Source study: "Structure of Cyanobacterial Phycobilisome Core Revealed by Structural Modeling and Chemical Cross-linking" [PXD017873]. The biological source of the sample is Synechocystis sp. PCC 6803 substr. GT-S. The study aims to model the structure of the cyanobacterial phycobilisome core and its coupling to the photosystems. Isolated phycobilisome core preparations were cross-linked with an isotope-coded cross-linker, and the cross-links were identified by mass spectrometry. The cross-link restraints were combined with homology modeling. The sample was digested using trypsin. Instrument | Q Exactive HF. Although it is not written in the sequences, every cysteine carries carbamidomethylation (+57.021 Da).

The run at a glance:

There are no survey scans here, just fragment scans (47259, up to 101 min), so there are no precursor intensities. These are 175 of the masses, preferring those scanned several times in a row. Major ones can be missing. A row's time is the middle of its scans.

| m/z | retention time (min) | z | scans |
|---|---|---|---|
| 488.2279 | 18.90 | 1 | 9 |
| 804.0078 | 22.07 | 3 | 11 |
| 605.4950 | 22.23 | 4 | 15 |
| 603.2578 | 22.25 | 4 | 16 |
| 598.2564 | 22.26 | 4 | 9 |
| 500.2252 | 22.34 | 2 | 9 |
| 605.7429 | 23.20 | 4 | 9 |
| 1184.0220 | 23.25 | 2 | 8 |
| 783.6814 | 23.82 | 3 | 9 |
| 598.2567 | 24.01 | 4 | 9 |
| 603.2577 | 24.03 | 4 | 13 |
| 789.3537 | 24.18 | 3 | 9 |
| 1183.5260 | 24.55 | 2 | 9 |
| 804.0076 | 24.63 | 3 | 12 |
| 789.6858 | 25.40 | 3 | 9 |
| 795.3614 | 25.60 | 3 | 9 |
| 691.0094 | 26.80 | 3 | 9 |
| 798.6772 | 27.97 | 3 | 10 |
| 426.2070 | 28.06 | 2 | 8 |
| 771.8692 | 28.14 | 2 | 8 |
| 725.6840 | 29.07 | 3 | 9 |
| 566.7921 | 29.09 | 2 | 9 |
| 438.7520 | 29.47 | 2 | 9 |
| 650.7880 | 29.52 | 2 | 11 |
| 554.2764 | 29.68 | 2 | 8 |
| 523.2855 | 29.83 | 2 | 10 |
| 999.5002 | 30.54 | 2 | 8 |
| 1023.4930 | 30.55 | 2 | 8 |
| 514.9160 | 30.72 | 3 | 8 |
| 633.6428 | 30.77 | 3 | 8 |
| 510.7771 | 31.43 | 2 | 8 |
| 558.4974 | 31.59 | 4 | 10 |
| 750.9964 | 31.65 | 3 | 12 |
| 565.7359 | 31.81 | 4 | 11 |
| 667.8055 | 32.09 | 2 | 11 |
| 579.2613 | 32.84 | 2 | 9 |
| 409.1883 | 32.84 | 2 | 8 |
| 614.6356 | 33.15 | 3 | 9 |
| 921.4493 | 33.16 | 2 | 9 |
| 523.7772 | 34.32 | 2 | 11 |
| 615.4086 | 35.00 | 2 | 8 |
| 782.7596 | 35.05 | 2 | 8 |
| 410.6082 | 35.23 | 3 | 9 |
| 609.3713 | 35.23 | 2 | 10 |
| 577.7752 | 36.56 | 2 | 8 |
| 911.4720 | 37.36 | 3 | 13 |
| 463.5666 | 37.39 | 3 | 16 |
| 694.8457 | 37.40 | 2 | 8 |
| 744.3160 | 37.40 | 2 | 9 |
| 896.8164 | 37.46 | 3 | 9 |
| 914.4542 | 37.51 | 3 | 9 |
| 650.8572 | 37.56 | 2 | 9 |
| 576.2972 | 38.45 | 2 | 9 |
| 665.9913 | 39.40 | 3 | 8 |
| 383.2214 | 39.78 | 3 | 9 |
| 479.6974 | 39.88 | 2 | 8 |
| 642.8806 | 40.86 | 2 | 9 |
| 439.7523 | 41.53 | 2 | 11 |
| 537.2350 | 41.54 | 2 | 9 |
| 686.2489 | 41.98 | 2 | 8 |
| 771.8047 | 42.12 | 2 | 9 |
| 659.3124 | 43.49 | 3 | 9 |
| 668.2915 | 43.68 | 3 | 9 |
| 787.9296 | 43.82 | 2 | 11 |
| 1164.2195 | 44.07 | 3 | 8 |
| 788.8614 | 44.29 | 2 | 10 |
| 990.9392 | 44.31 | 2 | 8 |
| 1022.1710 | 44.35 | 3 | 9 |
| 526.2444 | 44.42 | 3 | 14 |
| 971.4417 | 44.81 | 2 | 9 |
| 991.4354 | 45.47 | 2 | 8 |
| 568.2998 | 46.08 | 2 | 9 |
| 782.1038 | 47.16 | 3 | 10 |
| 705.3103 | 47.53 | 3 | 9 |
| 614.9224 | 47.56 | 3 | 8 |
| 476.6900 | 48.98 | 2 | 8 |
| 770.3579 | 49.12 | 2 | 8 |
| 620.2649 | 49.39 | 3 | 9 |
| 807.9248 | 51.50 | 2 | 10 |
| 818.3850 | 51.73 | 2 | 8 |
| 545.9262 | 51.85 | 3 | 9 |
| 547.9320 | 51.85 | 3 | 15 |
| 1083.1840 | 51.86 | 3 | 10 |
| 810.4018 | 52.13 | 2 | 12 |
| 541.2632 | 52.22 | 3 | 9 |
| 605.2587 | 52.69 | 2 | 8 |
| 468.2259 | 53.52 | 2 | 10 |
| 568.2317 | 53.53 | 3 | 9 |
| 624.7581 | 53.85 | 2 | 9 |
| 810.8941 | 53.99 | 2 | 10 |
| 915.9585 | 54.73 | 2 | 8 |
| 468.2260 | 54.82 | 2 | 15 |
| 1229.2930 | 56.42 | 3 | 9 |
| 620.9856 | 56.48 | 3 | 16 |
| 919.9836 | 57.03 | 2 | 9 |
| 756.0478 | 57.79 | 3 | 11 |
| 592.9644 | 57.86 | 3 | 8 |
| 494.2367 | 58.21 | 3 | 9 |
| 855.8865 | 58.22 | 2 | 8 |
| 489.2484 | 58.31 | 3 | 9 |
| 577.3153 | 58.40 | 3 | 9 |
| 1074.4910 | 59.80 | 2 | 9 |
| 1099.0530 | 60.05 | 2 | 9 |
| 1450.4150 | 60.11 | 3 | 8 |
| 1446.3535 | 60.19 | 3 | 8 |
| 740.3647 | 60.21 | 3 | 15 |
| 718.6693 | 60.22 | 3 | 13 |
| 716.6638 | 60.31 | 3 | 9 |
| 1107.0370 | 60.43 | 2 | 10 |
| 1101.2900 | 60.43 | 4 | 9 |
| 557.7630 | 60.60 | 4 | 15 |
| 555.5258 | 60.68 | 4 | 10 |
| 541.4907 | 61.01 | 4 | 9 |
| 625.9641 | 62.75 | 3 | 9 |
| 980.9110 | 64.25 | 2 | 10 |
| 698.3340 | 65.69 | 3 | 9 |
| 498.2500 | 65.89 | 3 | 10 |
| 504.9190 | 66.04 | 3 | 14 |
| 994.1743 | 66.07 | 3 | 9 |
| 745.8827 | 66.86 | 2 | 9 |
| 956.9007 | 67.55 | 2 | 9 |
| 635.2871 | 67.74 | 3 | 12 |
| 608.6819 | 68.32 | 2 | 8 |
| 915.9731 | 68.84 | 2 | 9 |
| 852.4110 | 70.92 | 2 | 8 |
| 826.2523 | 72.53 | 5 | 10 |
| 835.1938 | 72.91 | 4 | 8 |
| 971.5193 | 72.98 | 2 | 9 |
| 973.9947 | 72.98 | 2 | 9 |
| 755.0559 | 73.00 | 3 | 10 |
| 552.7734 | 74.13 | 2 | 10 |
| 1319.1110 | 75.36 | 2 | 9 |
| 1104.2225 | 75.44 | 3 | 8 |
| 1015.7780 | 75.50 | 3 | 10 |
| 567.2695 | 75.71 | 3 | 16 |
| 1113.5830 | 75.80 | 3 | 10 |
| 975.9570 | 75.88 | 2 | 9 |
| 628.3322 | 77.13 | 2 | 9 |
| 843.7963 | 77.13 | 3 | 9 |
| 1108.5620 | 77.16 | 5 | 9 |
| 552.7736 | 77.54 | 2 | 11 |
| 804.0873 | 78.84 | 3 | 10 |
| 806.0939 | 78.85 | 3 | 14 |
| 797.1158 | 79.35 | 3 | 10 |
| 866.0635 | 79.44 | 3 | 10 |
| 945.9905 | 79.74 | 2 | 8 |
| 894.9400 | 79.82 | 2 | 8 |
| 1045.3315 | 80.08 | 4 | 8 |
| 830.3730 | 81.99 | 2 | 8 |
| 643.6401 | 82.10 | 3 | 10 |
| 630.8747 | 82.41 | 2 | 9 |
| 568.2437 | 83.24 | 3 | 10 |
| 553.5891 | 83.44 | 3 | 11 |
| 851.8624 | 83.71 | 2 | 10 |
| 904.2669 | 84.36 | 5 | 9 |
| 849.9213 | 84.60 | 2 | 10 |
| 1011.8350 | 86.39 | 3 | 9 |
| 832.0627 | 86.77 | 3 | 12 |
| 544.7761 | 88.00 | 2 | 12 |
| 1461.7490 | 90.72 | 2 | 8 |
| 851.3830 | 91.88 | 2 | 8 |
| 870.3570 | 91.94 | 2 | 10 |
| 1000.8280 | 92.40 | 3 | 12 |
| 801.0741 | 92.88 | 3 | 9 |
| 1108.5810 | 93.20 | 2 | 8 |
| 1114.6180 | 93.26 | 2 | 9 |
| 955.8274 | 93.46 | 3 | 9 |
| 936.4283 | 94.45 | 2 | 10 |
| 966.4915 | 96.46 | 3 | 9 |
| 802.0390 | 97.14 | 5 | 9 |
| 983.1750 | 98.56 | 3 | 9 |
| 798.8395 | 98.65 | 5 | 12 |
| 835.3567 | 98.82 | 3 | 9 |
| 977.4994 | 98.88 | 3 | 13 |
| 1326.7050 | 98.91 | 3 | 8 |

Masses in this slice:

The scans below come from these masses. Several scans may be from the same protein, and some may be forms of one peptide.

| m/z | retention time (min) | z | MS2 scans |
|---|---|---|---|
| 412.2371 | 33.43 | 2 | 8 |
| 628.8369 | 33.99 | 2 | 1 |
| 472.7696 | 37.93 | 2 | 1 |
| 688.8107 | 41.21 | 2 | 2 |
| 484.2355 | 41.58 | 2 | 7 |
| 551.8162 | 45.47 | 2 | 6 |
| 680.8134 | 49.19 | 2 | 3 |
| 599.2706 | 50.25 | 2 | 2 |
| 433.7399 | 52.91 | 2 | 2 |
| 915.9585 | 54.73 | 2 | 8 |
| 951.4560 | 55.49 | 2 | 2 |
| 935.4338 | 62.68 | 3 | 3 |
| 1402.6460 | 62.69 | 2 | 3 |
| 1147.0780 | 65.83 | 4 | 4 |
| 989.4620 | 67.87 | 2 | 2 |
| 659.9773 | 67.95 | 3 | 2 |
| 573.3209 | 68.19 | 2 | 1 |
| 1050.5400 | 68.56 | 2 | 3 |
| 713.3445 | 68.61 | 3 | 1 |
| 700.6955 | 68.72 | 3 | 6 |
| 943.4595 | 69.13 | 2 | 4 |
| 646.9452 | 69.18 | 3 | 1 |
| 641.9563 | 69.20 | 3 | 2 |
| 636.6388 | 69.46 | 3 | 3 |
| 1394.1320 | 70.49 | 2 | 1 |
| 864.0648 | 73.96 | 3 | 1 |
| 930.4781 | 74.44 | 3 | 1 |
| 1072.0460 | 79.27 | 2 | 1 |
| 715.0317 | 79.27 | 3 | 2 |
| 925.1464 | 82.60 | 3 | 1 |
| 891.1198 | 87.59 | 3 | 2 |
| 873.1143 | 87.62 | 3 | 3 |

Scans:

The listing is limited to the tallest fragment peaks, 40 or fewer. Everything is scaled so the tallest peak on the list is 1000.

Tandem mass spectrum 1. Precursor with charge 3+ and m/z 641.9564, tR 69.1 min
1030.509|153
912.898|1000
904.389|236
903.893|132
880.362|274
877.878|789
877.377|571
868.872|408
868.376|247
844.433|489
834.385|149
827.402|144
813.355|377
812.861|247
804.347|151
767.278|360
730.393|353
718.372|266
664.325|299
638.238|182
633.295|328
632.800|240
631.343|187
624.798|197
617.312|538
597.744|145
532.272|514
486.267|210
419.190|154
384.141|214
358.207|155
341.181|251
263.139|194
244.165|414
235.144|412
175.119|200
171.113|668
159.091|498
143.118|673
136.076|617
Annotation:
244.17: y2
358.21: y3
486.27: y4
617.31: y5
730.39: y6
844.43: y7
1030.51: y8
812.86: y13^2
877.38: y14^2
912.90: y15^2
171.11: b2
341.18: y3-NH3
827.40: y7-NH3
804.35: y13-NH3^2
868.38: y14-H2O^2
868.87: y14-NH3^2
903.89: y15-H2O^2
904.39: y15-NH3^2
143.12: a2
159.09: imm W
813.36: y13^2 M+1
877.88: y14^2 M+1
Top hit: VAENAEELWNLMQNPK plus a calcium ion in place of two protons (+37.947 Da), site not determined (0.90)
Protein: Ferredoxin--NADP reductase (petH, Q55318)

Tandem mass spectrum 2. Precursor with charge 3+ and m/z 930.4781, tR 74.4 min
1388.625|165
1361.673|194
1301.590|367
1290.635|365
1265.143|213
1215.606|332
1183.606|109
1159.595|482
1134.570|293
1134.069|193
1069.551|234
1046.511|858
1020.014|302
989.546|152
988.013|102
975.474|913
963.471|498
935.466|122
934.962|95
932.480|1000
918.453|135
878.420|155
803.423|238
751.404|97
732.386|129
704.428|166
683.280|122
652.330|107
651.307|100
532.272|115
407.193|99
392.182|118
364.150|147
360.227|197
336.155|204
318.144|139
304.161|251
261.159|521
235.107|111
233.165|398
Annotation:
704.43: y5
989.55: y8
878.42: y15^2
934.96: y16^2
963.47: y17^2
1020.01: y18^2
1069.55: y19^2
1134.07: y20^2
1215.61: y21^2
1265.14: y22^2
261.16: b2
360.23: b3
652.33: b5
751.40: b6
988.01: y18-CH4SO^2
1183.61: y21-CH4SO^2
233.17: a2
392.18: internal VYE
935.47: y16^2 M+1
1134.57: y20^2 M+1
Top hit: LFVYEVIGLSQSTM[+15.9949]TDGLDYPIRR (0.90)
Protein: Ferredoxin--NADP reductase (petH, Q55318)
Probable second peptide in the scan: YATYAMLAGDASILDER [z=2] - b2 235.11, y2 304.16, b3 336.16, y4 532.27, y6 732.39, y7 803.42, y8 918.45, y9 975.47, y10 1046.51, y11 1159.60, y12 1290.64, y13 1361.67

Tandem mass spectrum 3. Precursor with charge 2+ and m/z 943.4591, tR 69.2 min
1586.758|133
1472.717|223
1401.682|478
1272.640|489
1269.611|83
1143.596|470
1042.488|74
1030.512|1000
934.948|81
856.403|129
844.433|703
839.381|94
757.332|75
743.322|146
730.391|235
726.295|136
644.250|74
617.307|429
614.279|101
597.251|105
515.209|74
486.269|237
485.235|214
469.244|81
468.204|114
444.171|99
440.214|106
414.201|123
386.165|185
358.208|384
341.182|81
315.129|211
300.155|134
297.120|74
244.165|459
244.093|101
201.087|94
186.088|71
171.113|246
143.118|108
Relative to scan 1, the neutral mass is about 37.94 Da lighter. Shared peaks include that scan's b2, y2, y3, y4, y5, y6, y7 and y8.
Annotation:
244.17: y2
358.21: y3
486.27: y4
617.31: y5
730.39: y6
844.43: y7
1030.51: y8
1143.60: y9
1272.64: y10
1401.68: y11
1472.72: y12
1586.76: y13
171.11: b2
300.16: b3
414.20: b4
485.24: b5
614.28: b6
743.32: b7
856.40: b8
1042.49: b9
1269.61: b11
341.18: y3-NH3
469.24: y4-NH3
468.20: b5-NH3
597.25: b6-NH3
726.30: b7-NH3
839.38: b8-NH3
143.12: a2
934.95: precursor-NH3^2
186.09: internal NA
201.09: internal AE
244.09: internal EN
297.12: internal AEN-H2O
315.13: internal AEN
386.17: internal AENA
444.17: internal ENAE
Top hit: VAENAEELWNLMQNPK (0.99)
Protein: Ferredoxin--NADP reductase (petH, Q55318)

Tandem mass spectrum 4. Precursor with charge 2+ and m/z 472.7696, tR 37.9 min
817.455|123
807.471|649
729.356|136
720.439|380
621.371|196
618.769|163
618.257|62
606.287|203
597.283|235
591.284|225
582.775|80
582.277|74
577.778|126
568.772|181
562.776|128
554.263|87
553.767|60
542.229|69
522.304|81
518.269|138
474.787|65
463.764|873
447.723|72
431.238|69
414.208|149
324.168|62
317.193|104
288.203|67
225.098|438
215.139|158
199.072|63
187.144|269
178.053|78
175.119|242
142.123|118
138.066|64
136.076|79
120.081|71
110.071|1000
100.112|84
Annotation:
175.12: y1
288.20: y2
522.30: y4
621.37: y5
720.44: y6
807.47: y7
225.10: b2
324.17: b3
463.76: precursor-H2O^2
110.07: imm H
120.08: imm F
Top hit: HSVVSFIR (0.99)
Protein: 1,4-alpha-glucan branching enzyme GlgB (glgB, P52981)

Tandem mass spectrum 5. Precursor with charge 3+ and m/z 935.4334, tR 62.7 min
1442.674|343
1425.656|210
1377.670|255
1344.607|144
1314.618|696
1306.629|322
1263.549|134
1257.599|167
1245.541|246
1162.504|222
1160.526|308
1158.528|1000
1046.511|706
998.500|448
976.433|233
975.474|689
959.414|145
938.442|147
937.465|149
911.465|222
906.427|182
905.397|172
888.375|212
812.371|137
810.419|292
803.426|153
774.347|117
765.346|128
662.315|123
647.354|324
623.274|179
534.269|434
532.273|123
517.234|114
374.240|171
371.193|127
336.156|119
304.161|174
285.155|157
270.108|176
Annotation:
374.24: y3
534.27: y4
647.35: y5
810.42: y6
911.47: y7
998.50: y8
1158.53: y9
1257.60: y10
1314.62: y11
1442.67: y12
371.19: b3
662.32: b5
905.40: b7
976.43: b8
1162.50: b10
1263.55: b11
1425.66: y12-NH3
906.43: y16-NH3^2
517.23: b4-NH3
888.38: b7-NH3
959.41: b8-NH3
1245.54: b11-H2O
1344.61: b12-H2O
285.16: internal VQG
Top hit: QLEYQNEAGETVQGVCSTYLCNIK (0.99)
Protein: Ferredoxin--NADP reductase (petH, Q55318)

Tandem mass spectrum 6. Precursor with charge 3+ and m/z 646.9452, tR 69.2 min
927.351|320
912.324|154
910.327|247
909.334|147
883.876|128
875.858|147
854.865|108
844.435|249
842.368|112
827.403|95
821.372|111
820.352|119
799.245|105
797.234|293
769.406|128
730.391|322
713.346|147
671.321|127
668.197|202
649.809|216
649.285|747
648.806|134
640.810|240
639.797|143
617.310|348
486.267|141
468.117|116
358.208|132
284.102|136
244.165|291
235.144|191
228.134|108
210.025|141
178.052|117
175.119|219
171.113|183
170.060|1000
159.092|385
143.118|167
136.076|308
Relative to scan 3, this peptide measures about 52.91 Da heavier. The peaks in common include scan 3's b2, y2, y3, y4, y5, y6 and y7.
Annotation:
244.17: y2
358.21: y3
486.27: y4
617.31: y5
730.39: y6
844.44: y7
171.11: b2
827.40: y7-NH3
875.86: y14-H2O^2
143.12: a2
159.09: imm W
Top hit: VAENAEELWNLMQNPK plus an iron(III) ion in place of three protons (+52.911 Da), site not determined (0.90)
Protein: Ferredoxin--NADP reductase (petH, Q55318)

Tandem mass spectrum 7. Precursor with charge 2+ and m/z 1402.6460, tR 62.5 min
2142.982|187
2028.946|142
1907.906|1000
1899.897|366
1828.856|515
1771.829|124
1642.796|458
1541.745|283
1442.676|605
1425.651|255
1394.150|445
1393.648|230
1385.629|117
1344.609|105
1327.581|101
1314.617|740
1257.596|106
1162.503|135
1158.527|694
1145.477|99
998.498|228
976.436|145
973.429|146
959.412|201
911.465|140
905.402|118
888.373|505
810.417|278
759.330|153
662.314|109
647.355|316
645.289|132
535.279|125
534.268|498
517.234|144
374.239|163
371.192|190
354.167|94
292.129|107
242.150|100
The same neutral mass as scan 5, in a different charge state and at about the same time. Recurring here: scan 5's y5, y6, y7, y8, y9, y10, y11 and y12.
Annotation:
374.24: y3
534.27: y4
647.36: y5
810.42: y6
911.47: y7
998.50: y8
1158.53: y9
1257.60: y10
1314.62: y11
1442.68: y12
1541.75: y13
1642.80: y14
1771.83: y15
1828.86: y16
1899.90: y17
2028.95: y18
2142.98: y19
242.15: b2
371.19: b3
662.31: b5
905.40: b7
976.44: b8
1162.50: b10
1425.65: y12-NH3
354.17: b3-NH3
517.23: b4-NH3
645.29: b5-NH3
759.33: b6-NH3
888.37: b7-NH3
959.41: b8-NH3
1145.48: b10-NH3
1344.61: b12-H2O
1393.65: precursor-H2O^2
292.13: internal YQ
1394.15: precursor-H2O^2 M+1
Top hit: QLEYQNEAGETVQGVCSTYLCNIK (0.99)
Protein: Ferredoxin--NADP reductase (petH, Q55318)

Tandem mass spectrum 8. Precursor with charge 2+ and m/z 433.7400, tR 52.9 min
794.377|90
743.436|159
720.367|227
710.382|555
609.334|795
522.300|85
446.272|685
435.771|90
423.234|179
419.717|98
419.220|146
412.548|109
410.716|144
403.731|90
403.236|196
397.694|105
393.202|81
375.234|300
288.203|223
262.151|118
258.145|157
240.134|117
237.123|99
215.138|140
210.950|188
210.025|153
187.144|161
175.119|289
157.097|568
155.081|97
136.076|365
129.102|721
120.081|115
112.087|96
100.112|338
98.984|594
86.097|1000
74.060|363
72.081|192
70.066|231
Annotation:
175.12: y1
262.15: y2
375.23: y3
446.27: y4
609.33: y5
710.38: y6
157.10: b1
258.15: b2
240.13: b2-H2O
129.10: a1
74.06: imm T
86.10: imm L/I
112.09: imm R-NH3
136.08: imm Y
Top hit: [+43.0058]-LTYAISR (0.85) / something else (0.15)
Protein: Ferredoxin--NADP reductase (petH, Q55318)

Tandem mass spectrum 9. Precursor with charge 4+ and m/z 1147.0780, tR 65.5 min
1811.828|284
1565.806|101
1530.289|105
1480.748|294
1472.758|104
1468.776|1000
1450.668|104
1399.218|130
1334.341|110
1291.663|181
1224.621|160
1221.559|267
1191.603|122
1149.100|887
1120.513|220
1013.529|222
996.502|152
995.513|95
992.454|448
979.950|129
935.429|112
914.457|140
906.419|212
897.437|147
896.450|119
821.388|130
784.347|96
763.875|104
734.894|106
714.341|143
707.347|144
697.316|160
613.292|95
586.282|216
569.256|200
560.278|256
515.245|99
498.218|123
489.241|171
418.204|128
Annotation: -
Top hit: not identified

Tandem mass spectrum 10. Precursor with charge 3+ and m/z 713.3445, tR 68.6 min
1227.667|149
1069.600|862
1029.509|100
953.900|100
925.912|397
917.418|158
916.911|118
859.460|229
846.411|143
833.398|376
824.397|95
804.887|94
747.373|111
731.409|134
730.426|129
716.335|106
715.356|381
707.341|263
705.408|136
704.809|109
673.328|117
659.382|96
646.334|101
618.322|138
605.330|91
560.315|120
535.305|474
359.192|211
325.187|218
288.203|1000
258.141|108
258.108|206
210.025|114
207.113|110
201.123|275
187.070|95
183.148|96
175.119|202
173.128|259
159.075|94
Annotation:
175.12: y1
288.20: y2
618.32: y6
731.41: y7
187.07: b2
258.11: b3
925.91: b18^2
916.91: b18-H2O^2
159.08: a2
707.34: precursor-H2O^3
917.42: b18-H2O^2 M+1
Top hit: EGAIGTVQHLTFDLSAGDLR + a calcium ion in place of two protons (+37.947 Da) (site open) (0.40) / something else (0.60)
Protein: Ferredoxin--NADP reductase (petH, Q55318), if the peptide is right

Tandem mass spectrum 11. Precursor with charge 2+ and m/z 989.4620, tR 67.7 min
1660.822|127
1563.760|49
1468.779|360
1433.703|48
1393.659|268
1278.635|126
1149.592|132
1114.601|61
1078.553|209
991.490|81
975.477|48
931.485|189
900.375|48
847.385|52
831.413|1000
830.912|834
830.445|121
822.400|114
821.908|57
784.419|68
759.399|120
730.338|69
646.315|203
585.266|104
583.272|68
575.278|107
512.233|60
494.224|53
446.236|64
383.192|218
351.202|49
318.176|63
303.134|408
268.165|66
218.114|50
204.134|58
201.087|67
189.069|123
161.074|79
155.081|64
Annotation:
204.13: y2
318.18: y3
446.24: y4
575.28: y5
646.32: y6
759.40: y7
931.49: y9
1078.55: y10
1149.59: y11
1278.64: y12
1393.66: y13
1563.76: y15
1660.82: y16
830.91: y16^2
189.07: b2
585.27: b6
900.38: b9
821.91: y16-H2O^2
822.40: y16-NH3^2
161.07: a2
155.08: internal PG
201.09: internal EA
268.17: internal PGI
383.19: internal PGID
512.23: internal PGIDE
583.27: internal PGIDEA
831.41: y16^2 M+1
Top hit: GMEPGIDEAFTALAEQNGK (0.99)
Protein: Ferredoxin--NADP reductase (petH, Q55318)

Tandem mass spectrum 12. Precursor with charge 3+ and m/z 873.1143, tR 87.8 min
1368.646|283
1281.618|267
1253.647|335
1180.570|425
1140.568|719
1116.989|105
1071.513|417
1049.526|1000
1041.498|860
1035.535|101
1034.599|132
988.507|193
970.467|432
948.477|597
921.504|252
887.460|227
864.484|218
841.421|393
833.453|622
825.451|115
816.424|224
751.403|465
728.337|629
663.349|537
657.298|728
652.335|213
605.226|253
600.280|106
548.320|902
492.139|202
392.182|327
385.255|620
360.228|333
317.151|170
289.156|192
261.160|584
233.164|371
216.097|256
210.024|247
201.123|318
Compared with scan 2, the neutral mass is about 172.09 Da lighter. The peaks in common include scan 2's b2, b3, b5 and b6.
Annotation:
385.26: y3
548.32: y4
663.35: y5
833.45: y7
948.48: y8
1049.53: y9
1180.57: y10
1281.62: y11
1368.65: y12
261.16: b2
360.23: b3
652.34: b5
751.40: b6
864.48: b7
921.50: b8
1034.60: b9
816.42: y7-NH3
233.16: a2
201.12: internal LS
216.10: internal SQ
392.18: internal VYE
Top hit: LFVYEVIGLSQSTMTDGLDYPIR (0.99)
Protein: Ferredoxin--NADP reductase (petH, Q55318)

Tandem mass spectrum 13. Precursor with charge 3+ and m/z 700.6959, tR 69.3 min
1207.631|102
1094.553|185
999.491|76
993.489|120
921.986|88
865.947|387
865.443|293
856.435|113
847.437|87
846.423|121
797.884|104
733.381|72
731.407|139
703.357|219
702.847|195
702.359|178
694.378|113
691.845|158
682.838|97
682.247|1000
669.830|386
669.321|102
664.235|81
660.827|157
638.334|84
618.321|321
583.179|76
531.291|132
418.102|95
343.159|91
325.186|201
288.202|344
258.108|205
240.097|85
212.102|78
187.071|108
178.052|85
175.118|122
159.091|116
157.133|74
Annotation:
175.12: y1
288.20: y2
531.29: y5
618.32: y6
731.41: y7
846.42: y8
993.49: y9
1094.55: y10
1207.63: y11
865.44: y16^2
921.99: y17^2
187.07: b2
258.11: b3
856.44: y16-H2O^2
240.10: b3-H2O
733.38: b14-NH3^2
865.95: y16^2 M+1
Top hit: EGAIGTVQHLTFDLSAGDLR (0.99)
Protein: Ferredoxin--NADP reductase (petH, Q55318)

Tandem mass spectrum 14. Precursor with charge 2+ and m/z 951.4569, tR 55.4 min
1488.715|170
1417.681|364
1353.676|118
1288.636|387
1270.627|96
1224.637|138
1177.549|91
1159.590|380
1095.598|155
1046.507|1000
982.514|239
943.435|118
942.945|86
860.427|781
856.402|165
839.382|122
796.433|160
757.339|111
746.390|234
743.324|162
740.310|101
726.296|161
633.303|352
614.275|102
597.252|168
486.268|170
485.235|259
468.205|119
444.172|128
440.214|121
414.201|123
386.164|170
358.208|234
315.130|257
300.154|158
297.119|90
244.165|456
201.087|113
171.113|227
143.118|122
Compared with scan 3, this peptide measures about 16.00 Da heavier. The peaks in common include scan 3's b4, b5, b6, b7, b8, y2, y3 and y4. Shifted by that mass: that scan's y5 to 633.30, y6 to 746.39, y7 to 860.43, y8 to 1046.51, y9 to 1159.59.
Annotation:
244.17: y2
358.21: y3
486.27: y4
633.30: y5
746.39: y6
860.43: y7
1046.51: y8
1159.59: y9
1288.64: y10
1417.68: y11
1488.72: y12
171.11: b2
300.15: b3
414.20: b4
485.24: b5
614.28: b6
743.32: b7
856.40: b8
796.43: y7-CH4SO
982.51: y8-CH4SO
1095.60: y9-CH4SO
1224.64: y10-CH4SO
1270.63: y10-H2O
1353.68: y11-CH4SO
468.21: b5-NH3
597.25: b6-NH3
726.30: b7-NH3
839.38: b8-NH3
143.12: a2
942.95: precursor-NH3^2
201.09: internal AE
297.12: internal AEN-H2O
315.13: internal AEN
386.16: internal AENA
444.17: internal ENAE
Top hit: VAENAEELWNLM[+15.9949]QNPK (0.99)
Protein: Ferredoxin--NADP reductase (petH, Q55318)

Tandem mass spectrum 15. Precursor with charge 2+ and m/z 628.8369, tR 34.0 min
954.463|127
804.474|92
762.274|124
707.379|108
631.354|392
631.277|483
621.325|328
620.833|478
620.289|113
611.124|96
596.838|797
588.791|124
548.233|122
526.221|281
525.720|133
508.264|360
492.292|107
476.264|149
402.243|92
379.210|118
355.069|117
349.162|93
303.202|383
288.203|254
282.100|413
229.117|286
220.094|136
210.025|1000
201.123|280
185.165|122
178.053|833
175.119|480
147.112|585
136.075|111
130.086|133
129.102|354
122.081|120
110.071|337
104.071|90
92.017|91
Annotation:
147.11: y1
303.20: y3
508.26: y9^2
379.21: b4
492.29: b5
954.46: b9
129.10: y1-H2O
130.09: y1-NH3
476.26: y9-CH4SO^2
596.84: precursor-CH4SO^2
110.07: imm H
Top hit: LGAHLM[+15.9949]TVDGVK (0.90)
Protein: 1,4-alpha-glucan branching enzyme GlgB (glgB, P52981)

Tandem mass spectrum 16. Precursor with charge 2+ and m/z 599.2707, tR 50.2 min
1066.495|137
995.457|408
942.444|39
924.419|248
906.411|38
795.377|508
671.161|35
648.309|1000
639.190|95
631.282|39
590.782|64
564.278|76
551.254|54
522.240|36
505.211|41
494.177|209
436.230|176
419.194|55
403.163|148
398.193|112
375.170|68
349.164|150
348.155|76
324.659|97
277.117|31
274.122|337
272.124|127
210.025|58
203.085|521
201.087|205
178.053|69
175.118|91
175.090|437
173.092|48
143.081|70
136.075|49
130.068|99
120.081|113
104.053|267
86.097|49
Annotation:
175.12: y1
436.23: y3
551.25: y4
648.31: y5
324.66: y5^2
795.38: y6
398.19: y6^2
924.42: y7
995.46: y8
1066.50: y9
203.09: b2
274.12: b3
403.16: b4
631.28: y5-NH3
906.41: y7-H2O
175.09: a2
375.17: a4
143.08: internal AA
173.09: internal AE-CO
201.09: internal AE
272.12: internal AAE
277.12: internal EF
348.16: internal AEF
419.19: internal AAEF
104.05: imm M
120.08: imm F
Top hit: MAAEFPDNFR (0.99)
Protein: Ferredoxin--NADP reductase (petH, Q55318)

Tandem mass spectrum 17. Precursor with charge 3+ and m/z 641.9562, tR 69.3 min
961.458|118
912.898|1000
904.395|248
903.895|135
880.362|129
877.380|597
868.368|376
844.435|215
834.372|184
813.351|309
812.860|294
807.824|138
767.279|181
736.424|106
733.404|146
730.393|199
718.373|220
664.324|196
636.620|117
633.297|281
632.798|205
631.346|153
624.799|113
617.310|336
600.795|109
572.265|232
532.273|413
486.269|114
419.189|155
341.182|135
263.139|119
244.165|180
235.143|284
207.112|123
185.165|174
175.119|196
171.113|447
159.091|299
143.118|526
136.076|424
Same precursor as scan 1 and at about the same time. Recurring here: that scan's y2, y4, y5, y6, y7, y13^2, y14^2 and y15^2.
Annotation:
244.17: y2
486.27: y4
617.31: y5
730.39: y6
844.44: y7
812.86: y13^2
877.38: y14^2
912.90: y15^2
171.11: b2
341.18: y3-NH3
868.37: y14-H2O^2
903.90: y15-H2O^2
904.40: y15-NH3^2
143.12: a2
159.09: imm W
Top hit: VAENAEELWNLMQNPK with a calcium ion in place of two protons (+37.947 Da) (unlocalised) (0.90)
Protein: Ferredoxin--NADP reductase (petH, Q55318)

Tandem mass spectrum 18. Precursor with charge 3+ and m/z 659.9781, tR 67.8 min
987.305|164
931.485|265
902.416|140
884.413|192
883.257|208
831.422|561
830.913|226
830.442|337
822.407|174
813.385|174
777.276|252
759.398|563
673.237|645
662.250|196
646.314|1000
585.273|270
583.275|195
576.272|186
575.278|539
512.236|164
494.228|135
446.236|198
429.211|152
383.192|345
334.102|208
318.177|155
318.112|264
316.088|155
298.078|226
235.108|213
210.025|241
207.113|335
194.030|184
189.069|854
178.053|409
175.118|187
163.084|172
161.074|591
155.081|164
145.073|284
The same neutral mass as scan 11, in a different charge state and at about the same time. Recurring here: that scan's b6, y3, y4, y5, y6, y7, y9 and y16^2.
Annotation:
318.18: y3
446.24: y4
575.28: y5
646.31: y6
759.40: y7
830.44: y8
931.49: y9
830.91: y16^2
189.07: b2
318.11: b3
585.27: b6
429.21: y4-NH3
161.07: a2
155.08: internal PG
383.19: internal PGID
512.24: internal PGIDE
583.28: internal PGIDEA
Top hit: GMEPGIDEAFTALAEQNGK (0.99)
Protein: Ferredoxin--NADP reductase (petH, Q55318)

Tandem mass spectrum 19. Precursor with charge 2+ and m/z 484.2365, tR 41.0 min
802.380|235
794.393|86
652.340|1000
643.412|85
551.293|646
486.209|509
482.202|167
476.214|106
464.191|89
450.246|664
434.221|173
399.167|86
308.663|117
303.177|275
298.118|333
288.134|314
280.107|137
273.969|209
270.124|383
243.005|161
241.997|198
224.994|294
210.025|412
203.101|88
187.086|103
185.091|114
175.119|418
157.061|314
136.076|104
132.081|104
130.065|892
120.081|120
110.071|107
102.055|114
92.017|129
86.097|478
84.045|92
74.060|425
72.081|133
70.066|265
Annotation:
175.12: y1
303.18: y2
450.25: y3
551.29: y4
652.34: y5
298.12: b2-H2O
399.17: b3-H2O
102.06: a1
288.13: a2
74.06: imm T
84.05: imm E-H2O
120.08: imm F
Top hit: EWTTFQR (0.99)
Protein: Ferredoxin--NADP reductase (petH, Q55318)

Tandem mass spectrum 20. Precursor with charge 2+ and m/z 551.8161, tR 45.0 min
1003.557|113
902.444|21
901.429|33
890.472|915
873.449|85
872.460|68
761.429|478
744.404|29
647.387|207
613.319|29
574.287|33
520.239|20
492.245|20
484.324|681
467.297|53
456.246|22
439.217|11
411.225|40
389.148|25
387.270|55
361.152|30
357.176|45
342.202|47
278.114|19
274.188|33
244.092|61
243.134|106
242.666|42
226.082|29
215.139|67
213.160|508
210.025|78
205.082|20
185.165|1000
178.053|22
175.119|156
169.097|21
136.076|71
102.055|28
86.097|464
Annotation:
175.12: y1
274.19: y2
387.27: y3
484.32: y4
242.67: y4^2
647.39: y5
761.43: y6
890.47: y7
1003.56: y8
213.16: b2
342.20: b3
456.25: b4
467.30: y4-NH3
744.40: y6-NH3
872.46: y7-H2O
873.45: y7-NH3
439.22: b4-NH3
185.17: a2
215.14: internal LE-CO
226.08: internal EN-H2O
243.13: internal LE
244.09: internal EN
278.11: internal NY
357.18: internal LEN
520.24: internal LENY
86.10: imm L/I
102.06: imm E
136.08: imm Y
Top hit: VLENYPLVR (0.99)
Protein: Ferredoxin--NADP reductase (petH, Q55318)

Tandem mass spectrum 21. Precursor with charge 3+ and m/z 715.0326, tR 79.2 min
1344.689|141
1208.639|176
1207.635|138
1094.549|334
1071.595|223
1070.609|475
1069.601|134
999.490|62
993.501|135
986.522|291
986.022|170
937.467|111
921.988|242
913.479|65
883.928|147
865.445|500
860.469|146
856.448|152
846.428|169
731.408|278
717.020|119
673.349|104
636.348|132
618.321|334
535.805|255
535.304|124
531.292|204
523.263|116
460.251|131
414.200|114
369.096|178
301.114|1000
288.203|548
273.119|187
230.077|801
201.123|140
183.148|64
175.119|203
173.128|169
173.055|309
Relative to scan 13, the neutral mass is about 43.01 Da heavier. The peaks in common include scan 13's y6, y7, y8, y9, y10, y11, y16^2 and y17^2. Moved by the same mass: scan 13's b2 to 230.08, b3 to 301.11.
Annotation:
175.12: y1
288.20: y2
460.25: y4
531.29: y5
618.32: y6
731.41: y7
846.43: y8
993.50: y9
1094.55: y10
1207.64: y11
1344.69: y12
865.45: y16^2
921.99: y17^2
986.02: y19^2
173.06: b1
230.08: b2
301.11: b3
414.20: b4
856.45: y16-H2O^2
913.48: y17-NH3^2
273.12: a3
173.13: internal TV-CO
201.12: internal TV
986.52: y19^2 M+1
1208.64: y11 M+1
Top hit: [+43.0058]-EGAIGTVQHLTFDLSAGDLR (0.90)
Protein: Ferredoxin--NADP reductase (petH, Q55318)

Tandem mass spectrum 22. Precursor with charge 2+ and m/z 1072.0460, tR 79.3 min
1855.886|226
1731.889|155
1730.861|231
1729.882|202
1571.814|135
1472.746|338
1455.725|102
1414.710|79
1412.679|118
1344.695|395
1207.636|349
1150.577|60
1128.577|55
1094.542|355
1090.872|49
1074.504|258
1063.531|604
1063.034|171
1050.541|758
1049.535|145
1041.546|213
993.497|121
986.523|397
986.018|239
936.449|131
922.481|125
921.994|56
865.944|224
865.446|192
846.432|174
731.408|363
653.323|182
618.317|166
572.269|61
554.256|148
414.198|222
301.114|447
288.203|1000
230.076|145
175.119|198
Same neutral mass as scan 21, in a different charge state and at about the same time. Shared peaks include scan 21's y8, y9, y10, y11, y12, y16^2, y17^2 and y19^2.
Annotation:
175.12: y1
288.20: y2
618.32: y6
731.41: y7
846.43: y8
993.50: y9
1094.54: y10
1207.64: y11
1344.70: y12
1472.75: y13
1571.81: y14
1729.88: y16
865.45: y16^2
921.99: y17^2
986.02: y19^2
230.08: b2
301.11: b3
414.20: b4
572.27: b6
936.45: b9
1049.54: b10
1150.58: b11
1412.68: b13
1855.89: b18
1455.73: y13-NH3
554.26: b6-H2O
653.32: b7-H2O
1063.03: precursor-H2O^2
1063.53: precursor-NH3^2
865.94: y16^2 M+1
986.52: y19^2 M+1
Top hit: [+43.0058]-EGAIGTVQHLTFDLSAGDLR (0.90)
Protein: Ferredoxin--NADP reductase (petH, Q55318)

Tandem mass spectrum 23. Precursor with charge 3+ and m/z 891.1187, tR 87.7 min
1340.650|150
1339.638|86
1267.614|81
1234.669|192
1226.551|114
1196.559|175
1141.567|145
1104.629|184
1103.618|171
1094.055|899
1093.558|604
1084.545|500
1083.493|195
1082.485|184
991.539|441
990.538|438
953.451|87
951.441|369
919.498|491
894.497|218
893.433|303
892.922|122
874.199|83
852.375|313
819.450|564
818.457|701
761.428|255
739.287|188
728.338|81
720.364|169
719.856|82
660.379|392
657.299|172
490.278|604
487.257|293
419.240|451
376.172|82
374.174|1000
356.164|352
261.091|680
Annotation:
419.24: y3
490.28: y4
660.38: y6
761.43: y7
818.46: y8
919.50: y9
990.54: y10
1103.62: y11
1234.67: y12
261.09: b2
374.17: b3
487.26: b4
1084.55: y21-NH3^2
356.16: b3-H2O
991.54: y10 M+1
1104.63: y11 M+1
Top hit: EMLLPPDEDANIVMLATGTGIAPFR (0.99)
Protein: Ferredoxin--NADP reductase (petH, Q55318)

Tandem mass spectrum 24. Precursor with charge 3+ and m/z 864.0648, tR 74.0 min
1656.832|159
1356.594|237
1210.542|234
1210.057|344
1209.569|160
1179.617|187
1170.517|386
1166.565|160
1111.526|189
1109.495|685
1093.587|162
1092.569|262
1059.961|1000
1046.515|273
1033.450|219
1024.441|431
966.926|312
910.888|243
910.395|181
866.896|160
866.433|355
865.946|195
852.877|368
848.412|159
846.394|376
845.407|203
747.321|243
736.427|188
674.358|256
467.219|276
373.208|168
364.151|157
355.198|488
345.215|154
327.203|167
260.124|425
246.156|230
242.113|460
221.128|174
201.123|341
Annotation:
246.16: y2
674.36: y5
1033.45: y8
1170.52: y9
1356.59: y10
852.88: y13^2
910.40: y14^2
966.93: y15^2
1024.44: y16^2
1059.96: y17^2
1109.50: y18^2
260.12: b3
373.21: b4
242.11: b3-H2O
355.20: b4-H2O
345.22: a4
201.12: internal SI
Top hit: TASIVADLDGYQWHDEDWLEAR (0.99)
Protein: 1,4-alpha-glucan branching enzyme GlgB (glgB, P52981)

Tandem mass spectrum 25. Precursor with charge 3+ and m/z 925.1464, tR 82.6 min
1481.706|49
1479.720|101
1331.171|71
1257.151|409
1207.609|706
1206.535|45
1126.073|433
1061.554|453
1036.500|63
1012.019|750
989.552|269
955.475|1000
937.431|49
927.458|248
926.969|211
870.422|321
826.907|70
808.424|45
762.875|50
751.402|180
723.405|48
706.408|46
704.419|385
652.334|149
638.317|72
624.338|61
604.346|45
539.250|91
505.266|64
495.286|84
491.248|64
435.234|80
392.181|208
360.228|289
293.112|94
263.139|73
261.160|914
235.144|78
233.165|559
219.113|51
Compared with scan 2, this peptide measures about 16.00 Da lighter. Shared peaks include that scan's b2, b3, b5, b6, y5 and y8. Moved by the same mass, divided by the ion's charge: that scan's y15^2 to 870.42, y16^2 to 926.97, y17^2 to 955.48, y18^2 to 1012.02, y19^2 to 1061.55.
Annotation:
704.42: y5
989.55: y8
762.88: y13^2
826.91: y14^2
870.42: y15^2
926.97: y16^2
955.48: y17^2
1012.02: y18^2
1061.55: y19^2
1126.07: y20^2
1207.61: y21^2
261.16: b2
360.23: b3
652.33: b5
751.40: b6
233.17: a2
624.34: a5
723.41: a6
235.14: internal VY-CO
263.14: internal VY
293.11: internal YE
392.18: internal VYE
491.25: internal VYEV
505.27: internal YEVI
539.25: internal FVYE
Top hit: LFVYEVIGLSQSTMTDGLDYPIRR (0.99)
Protein: Ferredoxin--NADP reductase (petH, Q55318)

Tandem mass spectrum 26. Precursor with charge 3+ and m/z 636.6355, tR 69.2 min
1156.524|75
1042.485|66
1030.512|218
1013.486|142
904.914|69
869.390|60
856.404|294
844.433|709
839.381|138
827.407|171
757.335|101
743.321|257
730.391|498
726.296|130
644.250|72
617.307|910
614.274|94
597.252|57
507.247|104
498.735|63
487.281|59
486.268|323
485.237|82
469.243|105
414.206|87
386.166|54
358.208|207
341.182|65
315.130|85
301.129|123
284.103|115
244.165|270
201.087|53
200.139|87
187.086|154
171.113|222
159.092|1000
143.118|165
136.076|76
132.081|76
Annotation: -
Top hit: unassigned

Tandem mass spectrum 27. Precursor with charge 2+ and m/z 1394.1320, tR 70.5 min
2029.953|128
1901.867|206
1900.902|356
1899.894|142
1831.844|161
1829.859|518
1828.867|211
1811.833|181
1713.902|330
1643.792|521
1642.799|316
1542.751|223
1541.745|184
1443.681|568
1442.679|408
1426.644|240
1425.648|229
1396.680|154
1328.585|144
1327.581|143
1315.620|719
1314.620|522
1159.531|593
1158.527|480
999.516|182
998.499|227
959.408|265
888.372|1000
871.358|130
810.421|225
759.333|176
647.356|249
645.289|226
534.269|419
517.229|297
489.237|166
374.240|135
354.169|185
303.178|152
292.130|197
Relative to scan 7, this peptide measures about 17.03 Da lighter. The peaks in common include scan 7's y8, y9, y11, y12, y13, y14, y16 and y17. Moved by the same mass: scan 7's b3 to 354.17, b5 to 645.29, b7 to 888.37, b8 to 959.41.
Annotation:
374.24: y3
534.27: y4
647.36: y5
810.42: y6
998.50: y8
1158.53: y9
1314.62: y11
1442.68: y12
1541.75: y13
1642.80: y14
1828.87: y16
1899.89: y17
354.17: b3
517.23: b4
645.29: b5
759.33: b6
888.37: b7
959.41: b8
1425.65: y12-NH3
1811.83: y16-NH3
871.36: b7-NH3
1327.58: b12-H2O
489.24: a4
292.13: internal YQ
1159.53: y9 M+1
1315.62: y11 M+1
1328.59: b12-H2O M+1
1426.64: y12-NH3 M+1
1443.68: y12 M+1
1542.75: y13 M+1
1643.79: y14 M+1
Top hit: [-17.0265]-QLEYQNEAGETVQGVCSTYLCNIK (0.99)
Protein: Ferredoxin--NADP reductase (petH, Q55318)

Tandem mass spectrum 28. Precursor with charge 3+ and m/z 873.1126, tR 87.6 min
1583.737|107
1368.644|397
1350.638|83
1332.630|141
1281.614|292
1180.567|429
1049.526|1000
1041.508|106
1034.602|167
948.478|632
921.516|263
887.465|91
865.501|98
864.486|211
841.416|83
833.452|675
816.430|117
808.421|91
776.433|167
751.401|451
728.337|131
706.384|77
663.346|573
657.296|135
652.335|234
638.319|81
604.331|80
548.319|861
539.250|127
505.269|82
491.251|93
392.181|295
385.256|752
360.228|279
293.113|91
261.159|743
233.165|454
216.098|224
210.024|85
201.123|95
Same precursor as scan 12 and at about the same time. Recurring here: scan 12's y4, y5, y7, y8, y9, y10, y11 and y12.
Annotation:
385.26: y3
548.32: y4
663.35: y5
776.43: y6
833.45: y7
948.48: y8
1049.53: y9
1180.57: y10
1281.61: y11
1368.64: y12
1583.74: y14
261.16: b2
360.23: b3
652.34: b5
751.40: b6
864.49: b7
921.52: b8
816.43: y7-NH3
1350.64: y12-H2O
233.17: a2
201.12: internal LS
216.10: internal SQ
293.11: internal YE
392.18: internal VYE
491.25: internal VYEV
505.27: internal YEVI
539.25: internal FVYE
Top hit: LFVYEVIGLSQSTMTDGLDYPIR (0.99)
Protein: Ferredoxin--NADP reductase (petH, Q55318)

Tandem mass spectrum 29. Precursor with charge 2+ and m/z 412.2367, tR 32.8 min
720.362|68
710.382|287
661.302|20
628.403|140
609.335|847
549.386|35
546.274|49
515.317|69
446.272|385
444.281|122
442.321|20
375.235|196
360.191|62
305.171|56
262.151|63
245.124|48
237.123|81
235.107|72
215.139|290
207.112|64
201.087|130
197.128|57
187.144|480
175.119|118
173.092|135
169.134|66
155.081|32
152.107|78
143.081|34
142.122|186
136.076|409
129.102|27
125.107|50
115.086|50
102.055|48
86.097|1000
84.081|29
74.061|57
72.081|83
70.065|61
Compared with scan 8, this peptide measures about 43.01 Da lighter. Shared peaks include that scan's y1, y2, y3, y4, y5 and y6. Moved by the same mass: scan 8's b2 to 215.14.
Annotation:
175.12: y1
262.15: y2
375.24: y3
446.27: y4
609.34: y5
305.17: y5^2
710.38: y6
215.14: b2
245.12: y2-NH3
197.13: b2-H2O
360.19: b3-H2O
187.14: a2
207.11: internal YA-CO
235.11: internal YA
74.06: imm T
86.10: imm L/I
136.08: imm Y
Top hit: LTYAISR (0.99)
Protein: Ferredoxin--NADP reductase (petH, Q55318)

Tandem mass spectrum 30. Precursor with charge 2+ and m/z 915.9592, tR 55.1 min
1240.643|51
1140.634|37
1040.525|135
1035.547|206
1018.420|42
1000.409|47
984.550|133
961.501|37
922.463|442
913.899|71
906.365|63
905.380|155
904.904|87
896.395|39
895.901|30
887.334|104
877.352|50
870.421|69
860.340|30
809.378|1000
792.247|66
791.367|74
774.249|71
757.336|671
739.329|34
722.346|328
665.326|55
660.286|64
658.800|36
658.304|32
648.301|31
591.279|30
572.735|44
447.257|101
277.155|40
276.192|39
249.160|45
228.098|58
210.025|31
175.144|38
Annotation:
660.29: y6
757.34: y7
870.42: y8
1040.53: y10
1240.64: y12
277.16: b2
591.28: b5
961.50: b9
739.33: y7-H2O
249.16: a2
Top hit: YLEGQSIGIIPPGEDDK (0.90)
Protein: Ferredoxin--NADP reductase (petH, Q55318)

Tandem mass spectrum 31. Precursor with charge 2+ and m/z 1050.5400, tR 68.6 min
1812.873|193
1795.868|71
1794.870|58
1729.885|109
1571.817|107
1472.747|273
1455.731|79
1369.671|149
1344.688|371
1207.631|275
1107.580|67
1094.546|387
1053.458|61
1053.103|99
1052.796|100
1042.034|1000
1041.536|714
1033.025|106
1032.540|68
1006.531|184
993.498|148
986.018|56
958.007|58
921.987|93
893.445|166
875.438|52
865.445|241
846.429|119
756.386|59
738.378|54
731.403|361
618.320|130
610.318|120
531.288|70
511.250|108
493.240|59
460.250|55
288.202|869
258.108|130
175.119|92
Same neutral mass as scan 13, at another charge. Recurring here: scan 13's y6, y7, y8, y9, y10, y11, y16^2 and y17^2.
Annotation:
175.12: y1
288.20: y2
460.25: y4
531.29: y5
618.32: y6
731.40: y7
846.43: y8
993.50: y9
1094.55: y10
1207.63: y11
1344.69: y12
1472.75: y13
1571.82: y14
1729.89: y16
865.45: y16^2
921.99: y17^2
986.02: y19^2
258.11: b3
756.39: b8
893.45: b9
1006.53: b10
1107.58: b11
1369.67: b13
1812.87: b18
1455.73: y13-NH3
511.25: b6-H2O
610.32: b7-H2O
738.38: b8-H2O
875.44: b9-H2O
1794.87: b18-H2O
1041.54: precursor-H2O^2
1042.03: precursor-NH3^2
1795.87: b18-H2O M+1
Top hit: EGAIGTVQHLTFDLSAGDLR (0.99)
Protein: Ferredoxin--NADP reductase (petH, Q55318)

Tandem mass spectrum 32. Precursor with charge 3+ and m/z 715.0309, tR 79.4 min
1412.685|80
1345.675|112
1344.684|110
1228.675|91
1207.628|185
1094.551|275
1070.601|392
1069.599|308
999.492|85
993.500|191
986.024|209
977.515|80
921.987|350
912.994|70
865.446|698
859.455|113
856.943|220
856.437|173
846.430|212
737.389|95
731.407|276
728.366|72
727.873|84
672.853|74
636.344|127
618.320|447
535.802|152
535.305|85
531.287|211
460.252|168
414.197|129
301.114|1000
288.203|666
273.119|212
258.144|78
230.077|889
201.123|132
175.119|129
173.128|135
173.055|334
Same precursor as scan 21 and at about the same time. The peaks in common include scan 21's y8, y9, y10, y11, y12, y16^2, y17^2 and y19^2.
Annotation:
175.12: y1
288.20: y2
460.25: y4
531.29: y5
618.32: y6
731.41: y7
846.43: y8
993.50: y9
1094.55: y10
1207.63: y11
1344.68: y12
672.85: y12^2
865.45: y16^2
921.99: y17^2
986.02: y19^2
173.06: b1
230.08: b2
301.11: b3
414.20: b4
1412.69: b13
727.87: y13-H2O^2
728.37: y13-NH3^2
856.44: y16-H2O^2
273.12: a3
173.13: internal TV-CO
201.12: internal TV
258.14: internal GTV
856.94: y16-H2O^2 M+1
Top hit: [+43.0058]-EGAIGTVQHLTFDLSAGDLR (0.90)
Protein: Ferredoxin--NADP reductase (petH, Q55318)

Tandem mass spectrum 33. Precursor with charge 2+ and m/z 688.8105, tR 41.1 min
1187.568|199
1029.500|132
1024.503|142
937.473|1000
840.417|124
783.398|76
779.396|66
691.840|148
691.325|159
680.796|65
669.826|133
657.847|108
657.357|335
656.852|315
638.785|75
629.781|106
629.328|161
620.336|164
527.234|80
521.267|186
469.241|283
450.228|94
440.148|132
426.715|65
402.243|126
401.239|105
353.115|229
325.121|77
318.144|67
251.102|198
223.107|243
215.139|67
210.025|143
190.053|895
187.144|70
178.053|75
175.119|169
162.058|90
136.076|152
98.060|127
Annotation:
175.12: y1
450.23: y4
521.27: y5
620.34: y6
783.40: y7
840.42: y8
937.47: y9
469.24: y9^2
1024.50: y10
1187.57: y11
190.05: b1
353.12: b2
440.15: b3
162.06: a1
325.12: a2
223.11: internal YS-CO
251.10: internal YS
318.14: internal PGY
136.08: imm Y
Top hit: [+42.0106]-M[+15.9949]YSPGYVATSSR (0.99)
Protein: Ferredoxin--NADP reductase (petH, Q55318)

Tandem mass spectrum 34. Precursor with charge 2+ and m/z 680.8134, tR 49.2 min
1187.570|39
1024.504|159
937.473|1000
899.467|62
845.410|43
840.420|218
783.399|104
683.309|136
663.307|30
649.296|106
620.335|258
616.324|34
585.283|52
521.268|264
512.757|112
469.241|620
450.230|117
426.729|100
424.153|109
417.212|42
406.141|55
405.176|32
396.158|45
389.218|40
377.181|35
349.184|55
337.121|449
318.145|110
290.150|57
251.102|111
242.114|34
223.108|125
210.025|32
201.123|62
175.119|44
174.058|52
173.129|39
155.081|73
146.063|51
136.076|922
Compared with scan 33, this peptide measures about 15.99 Da lighter. The peaks in common include that scan's y5, y6, y7, y8, y9, y9^2, y10 and y11. Moved by the same mass: that scan's b1 to 174.06, b2 to 337.12, b3 to 424.15.
Annotation:
175.12: y1
349.18: y3
450.23: y4
521.27: y5
620.34: y6
783.40: y7
840.42: y8
937.47: y9
469.24: y9^2
1024.50: y10
512.76: y10^2
1187.57: y11
174.06: b1
337.12: b2
424.15: b3
585.28: y11-H2O^2
406.14: b3-H2O
146.06: a1
396.16: a3
155.08: internal PG
223.11: internal YS-CO
242.11: internal SPG
251.10: internal YS
318.15: internal PGY
405.18: internal YSPG
417.21: internal PGYV
136.08: imm Y
Top hit: [+42.0106]-MYSPGYVATSSR (0.99)
Protein: Ferredoxin--NADP reductase (petH, Q55318)

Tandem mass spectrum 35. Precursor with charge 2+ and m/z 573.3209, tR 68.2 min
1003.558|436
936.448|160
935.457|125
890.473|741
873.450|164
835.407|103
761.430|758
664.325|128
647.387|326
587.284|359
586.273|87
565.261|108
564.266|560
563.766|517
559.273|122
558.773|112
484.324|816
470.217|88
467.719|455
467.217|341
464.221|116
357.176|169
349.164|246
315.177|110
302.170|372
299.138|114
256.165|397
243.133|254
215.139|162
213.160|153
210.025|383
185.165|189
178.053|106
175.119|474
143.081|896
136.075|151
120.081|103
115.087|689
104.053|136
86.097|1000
Against scan 20, this peptide measures about 43.01 Da heavier. The peaks in common include that scan's y1, y4, y5, y6, y7 and y8. Shifted by that mass: scan 20's b2 to 256.17.
Annotation:
175.12: y1
484.32: y4
647.39: y5
761.43: y6
890.47: y7
1003.56: y8
143.08: b1
256.17: b2
873.45: y7-NH3
115.09: a1
185.17: internal LV-CO
213.16: internal LV
215.14: internal LE-CO
243.13: internal LE
357.18: internal LEN
86.10: imm L/I
136.08: imm Y
Top hit: [+43.0058]-VLENYPLVR (0.85) / something else (0.15)
Protein: Ferredoxin--NADP reductase (petH, Q55318)

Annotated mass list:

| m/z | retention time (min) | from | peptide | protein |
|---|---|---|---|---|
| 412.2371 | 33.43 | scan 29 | LTYAISR | petH |
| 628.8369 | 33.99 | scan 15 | LGAHLM[+15.9949]TVDGVK | glgB |
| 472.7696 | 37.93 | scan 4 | HSVVSFIR | glgB |
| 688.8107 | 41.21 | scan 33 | [+42.0106]-M[+15.9949]YSPGYVATSSR | petH |
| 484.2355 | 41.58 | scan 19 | EWTTFQR | petH |
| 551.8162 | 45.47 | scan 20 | VLENYPLVR | petH |
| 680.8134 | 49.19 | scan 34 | [+42.0106]-MYSPGYVATSSR | petH |
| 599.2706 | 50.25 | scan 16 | MAAEFPDNFR | petH |
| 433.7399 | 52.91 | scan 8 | [+43.0058]-LTYAISR | petH |
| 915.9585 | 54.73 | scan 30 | YLEGQSIGIIPPGEDDK | petH |
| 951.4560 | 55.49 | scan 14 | VAENAEELWNLM[+15.9949]QNPK | petH |
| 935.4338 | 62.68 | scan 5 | QLEYQNEAGETVQGVCSTYLCNIK | petH |
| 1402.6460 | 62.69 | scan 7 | QLEYQNEAGETVQGVCSTYLCNIK | petH |
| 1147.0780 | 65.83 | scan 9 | unknown | - |
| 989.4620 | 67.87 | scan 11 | GMEPGIDEAFTALAEQNGK | petH |
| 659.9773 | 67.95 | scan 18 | GMEPGIDEAFTALAEQNGK | petH |
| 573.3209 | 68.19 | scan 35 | [+43.0058]-VLENYPLVR | petH |
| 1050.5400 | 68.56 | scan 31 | EGAIGTVQHLTFDLSAGDLR | petH |
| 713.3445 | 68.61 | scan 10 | EGAIGTVQHLTFDLSAGDLR with a calcium ion in place of two protons (+37.947 Da) (unlocalised) (only a guess) | petH, if the peptide is right |
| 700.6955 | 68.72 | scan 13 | EGAIGTVQHLTFDLSAGDLR | petH |
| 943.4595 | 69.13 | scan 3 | VAENAEELWNLMQNPK | petH |
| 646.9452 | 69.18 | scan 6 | VAENAEELWNLMQNPK plus an iron(III) ion in place of three protons (+52.911 Da), site not determined | petH |
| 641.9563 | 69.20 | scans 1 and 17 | VAENAEELWNLMQNPK + a calcium ion in place of two protons (+37.947 Da) (site open) | petH |
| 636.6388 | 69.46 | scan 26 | unknown | - |
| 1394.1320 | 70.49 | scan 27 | [-17.0265]-QLEYQNEAGETVQGVCSTYLCNIK | petH |
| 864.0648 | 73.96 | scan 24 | TASIVADLDGYQWHDEDWLEAR | glgB |
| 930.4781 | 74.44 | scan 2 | LFVYEVIGLSQSTM[+15.9949]TDGLDYPIRR | petH |
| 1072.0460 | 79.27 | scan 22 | [+43.0058]-EGAIGTVQHLTFDLSAGDLR | petH |
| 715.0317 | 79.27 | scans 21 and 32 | [+43.0058]-EGAIGTVQHLTFDLSAGDLR | petH |
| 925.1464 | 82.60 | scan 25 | LFVYEVIGLSQSTMTDGLDYPIRR | petH |
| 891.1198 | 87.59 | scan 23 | EMLLPPDEDANIVMLATGTGIAPFR | petH |
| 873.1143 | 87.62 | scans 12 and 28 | LFVYEVIGLSQSTMTDGLDYPIR | petH |

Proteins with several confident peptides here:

- Scans 1, 2, 3, 5, 6, 7, 8, 11, 12, 13, 14, 16, 17, 18, 19, 20, 21, 22, 23, 25, 27, 28, 29, 30, 31, 32, 33, 34 and 35: 13 peptides of Ferredoxin--NADP reductase (petH, Q55318). These scans cover residues 1-12, 20-43, 140-185, 216-239, 253-277, 318-334, 350-365 and 375-400 of its 413 residues. Scan 10 may belong here too.
- Scans 4, 15 and 24: 3 peptides of 1,4-alpha-glucan branching enzyme GlgB (glgB, P52981). These scans cover residues 129-140, 219-240 and 662-669 of its 770 residues.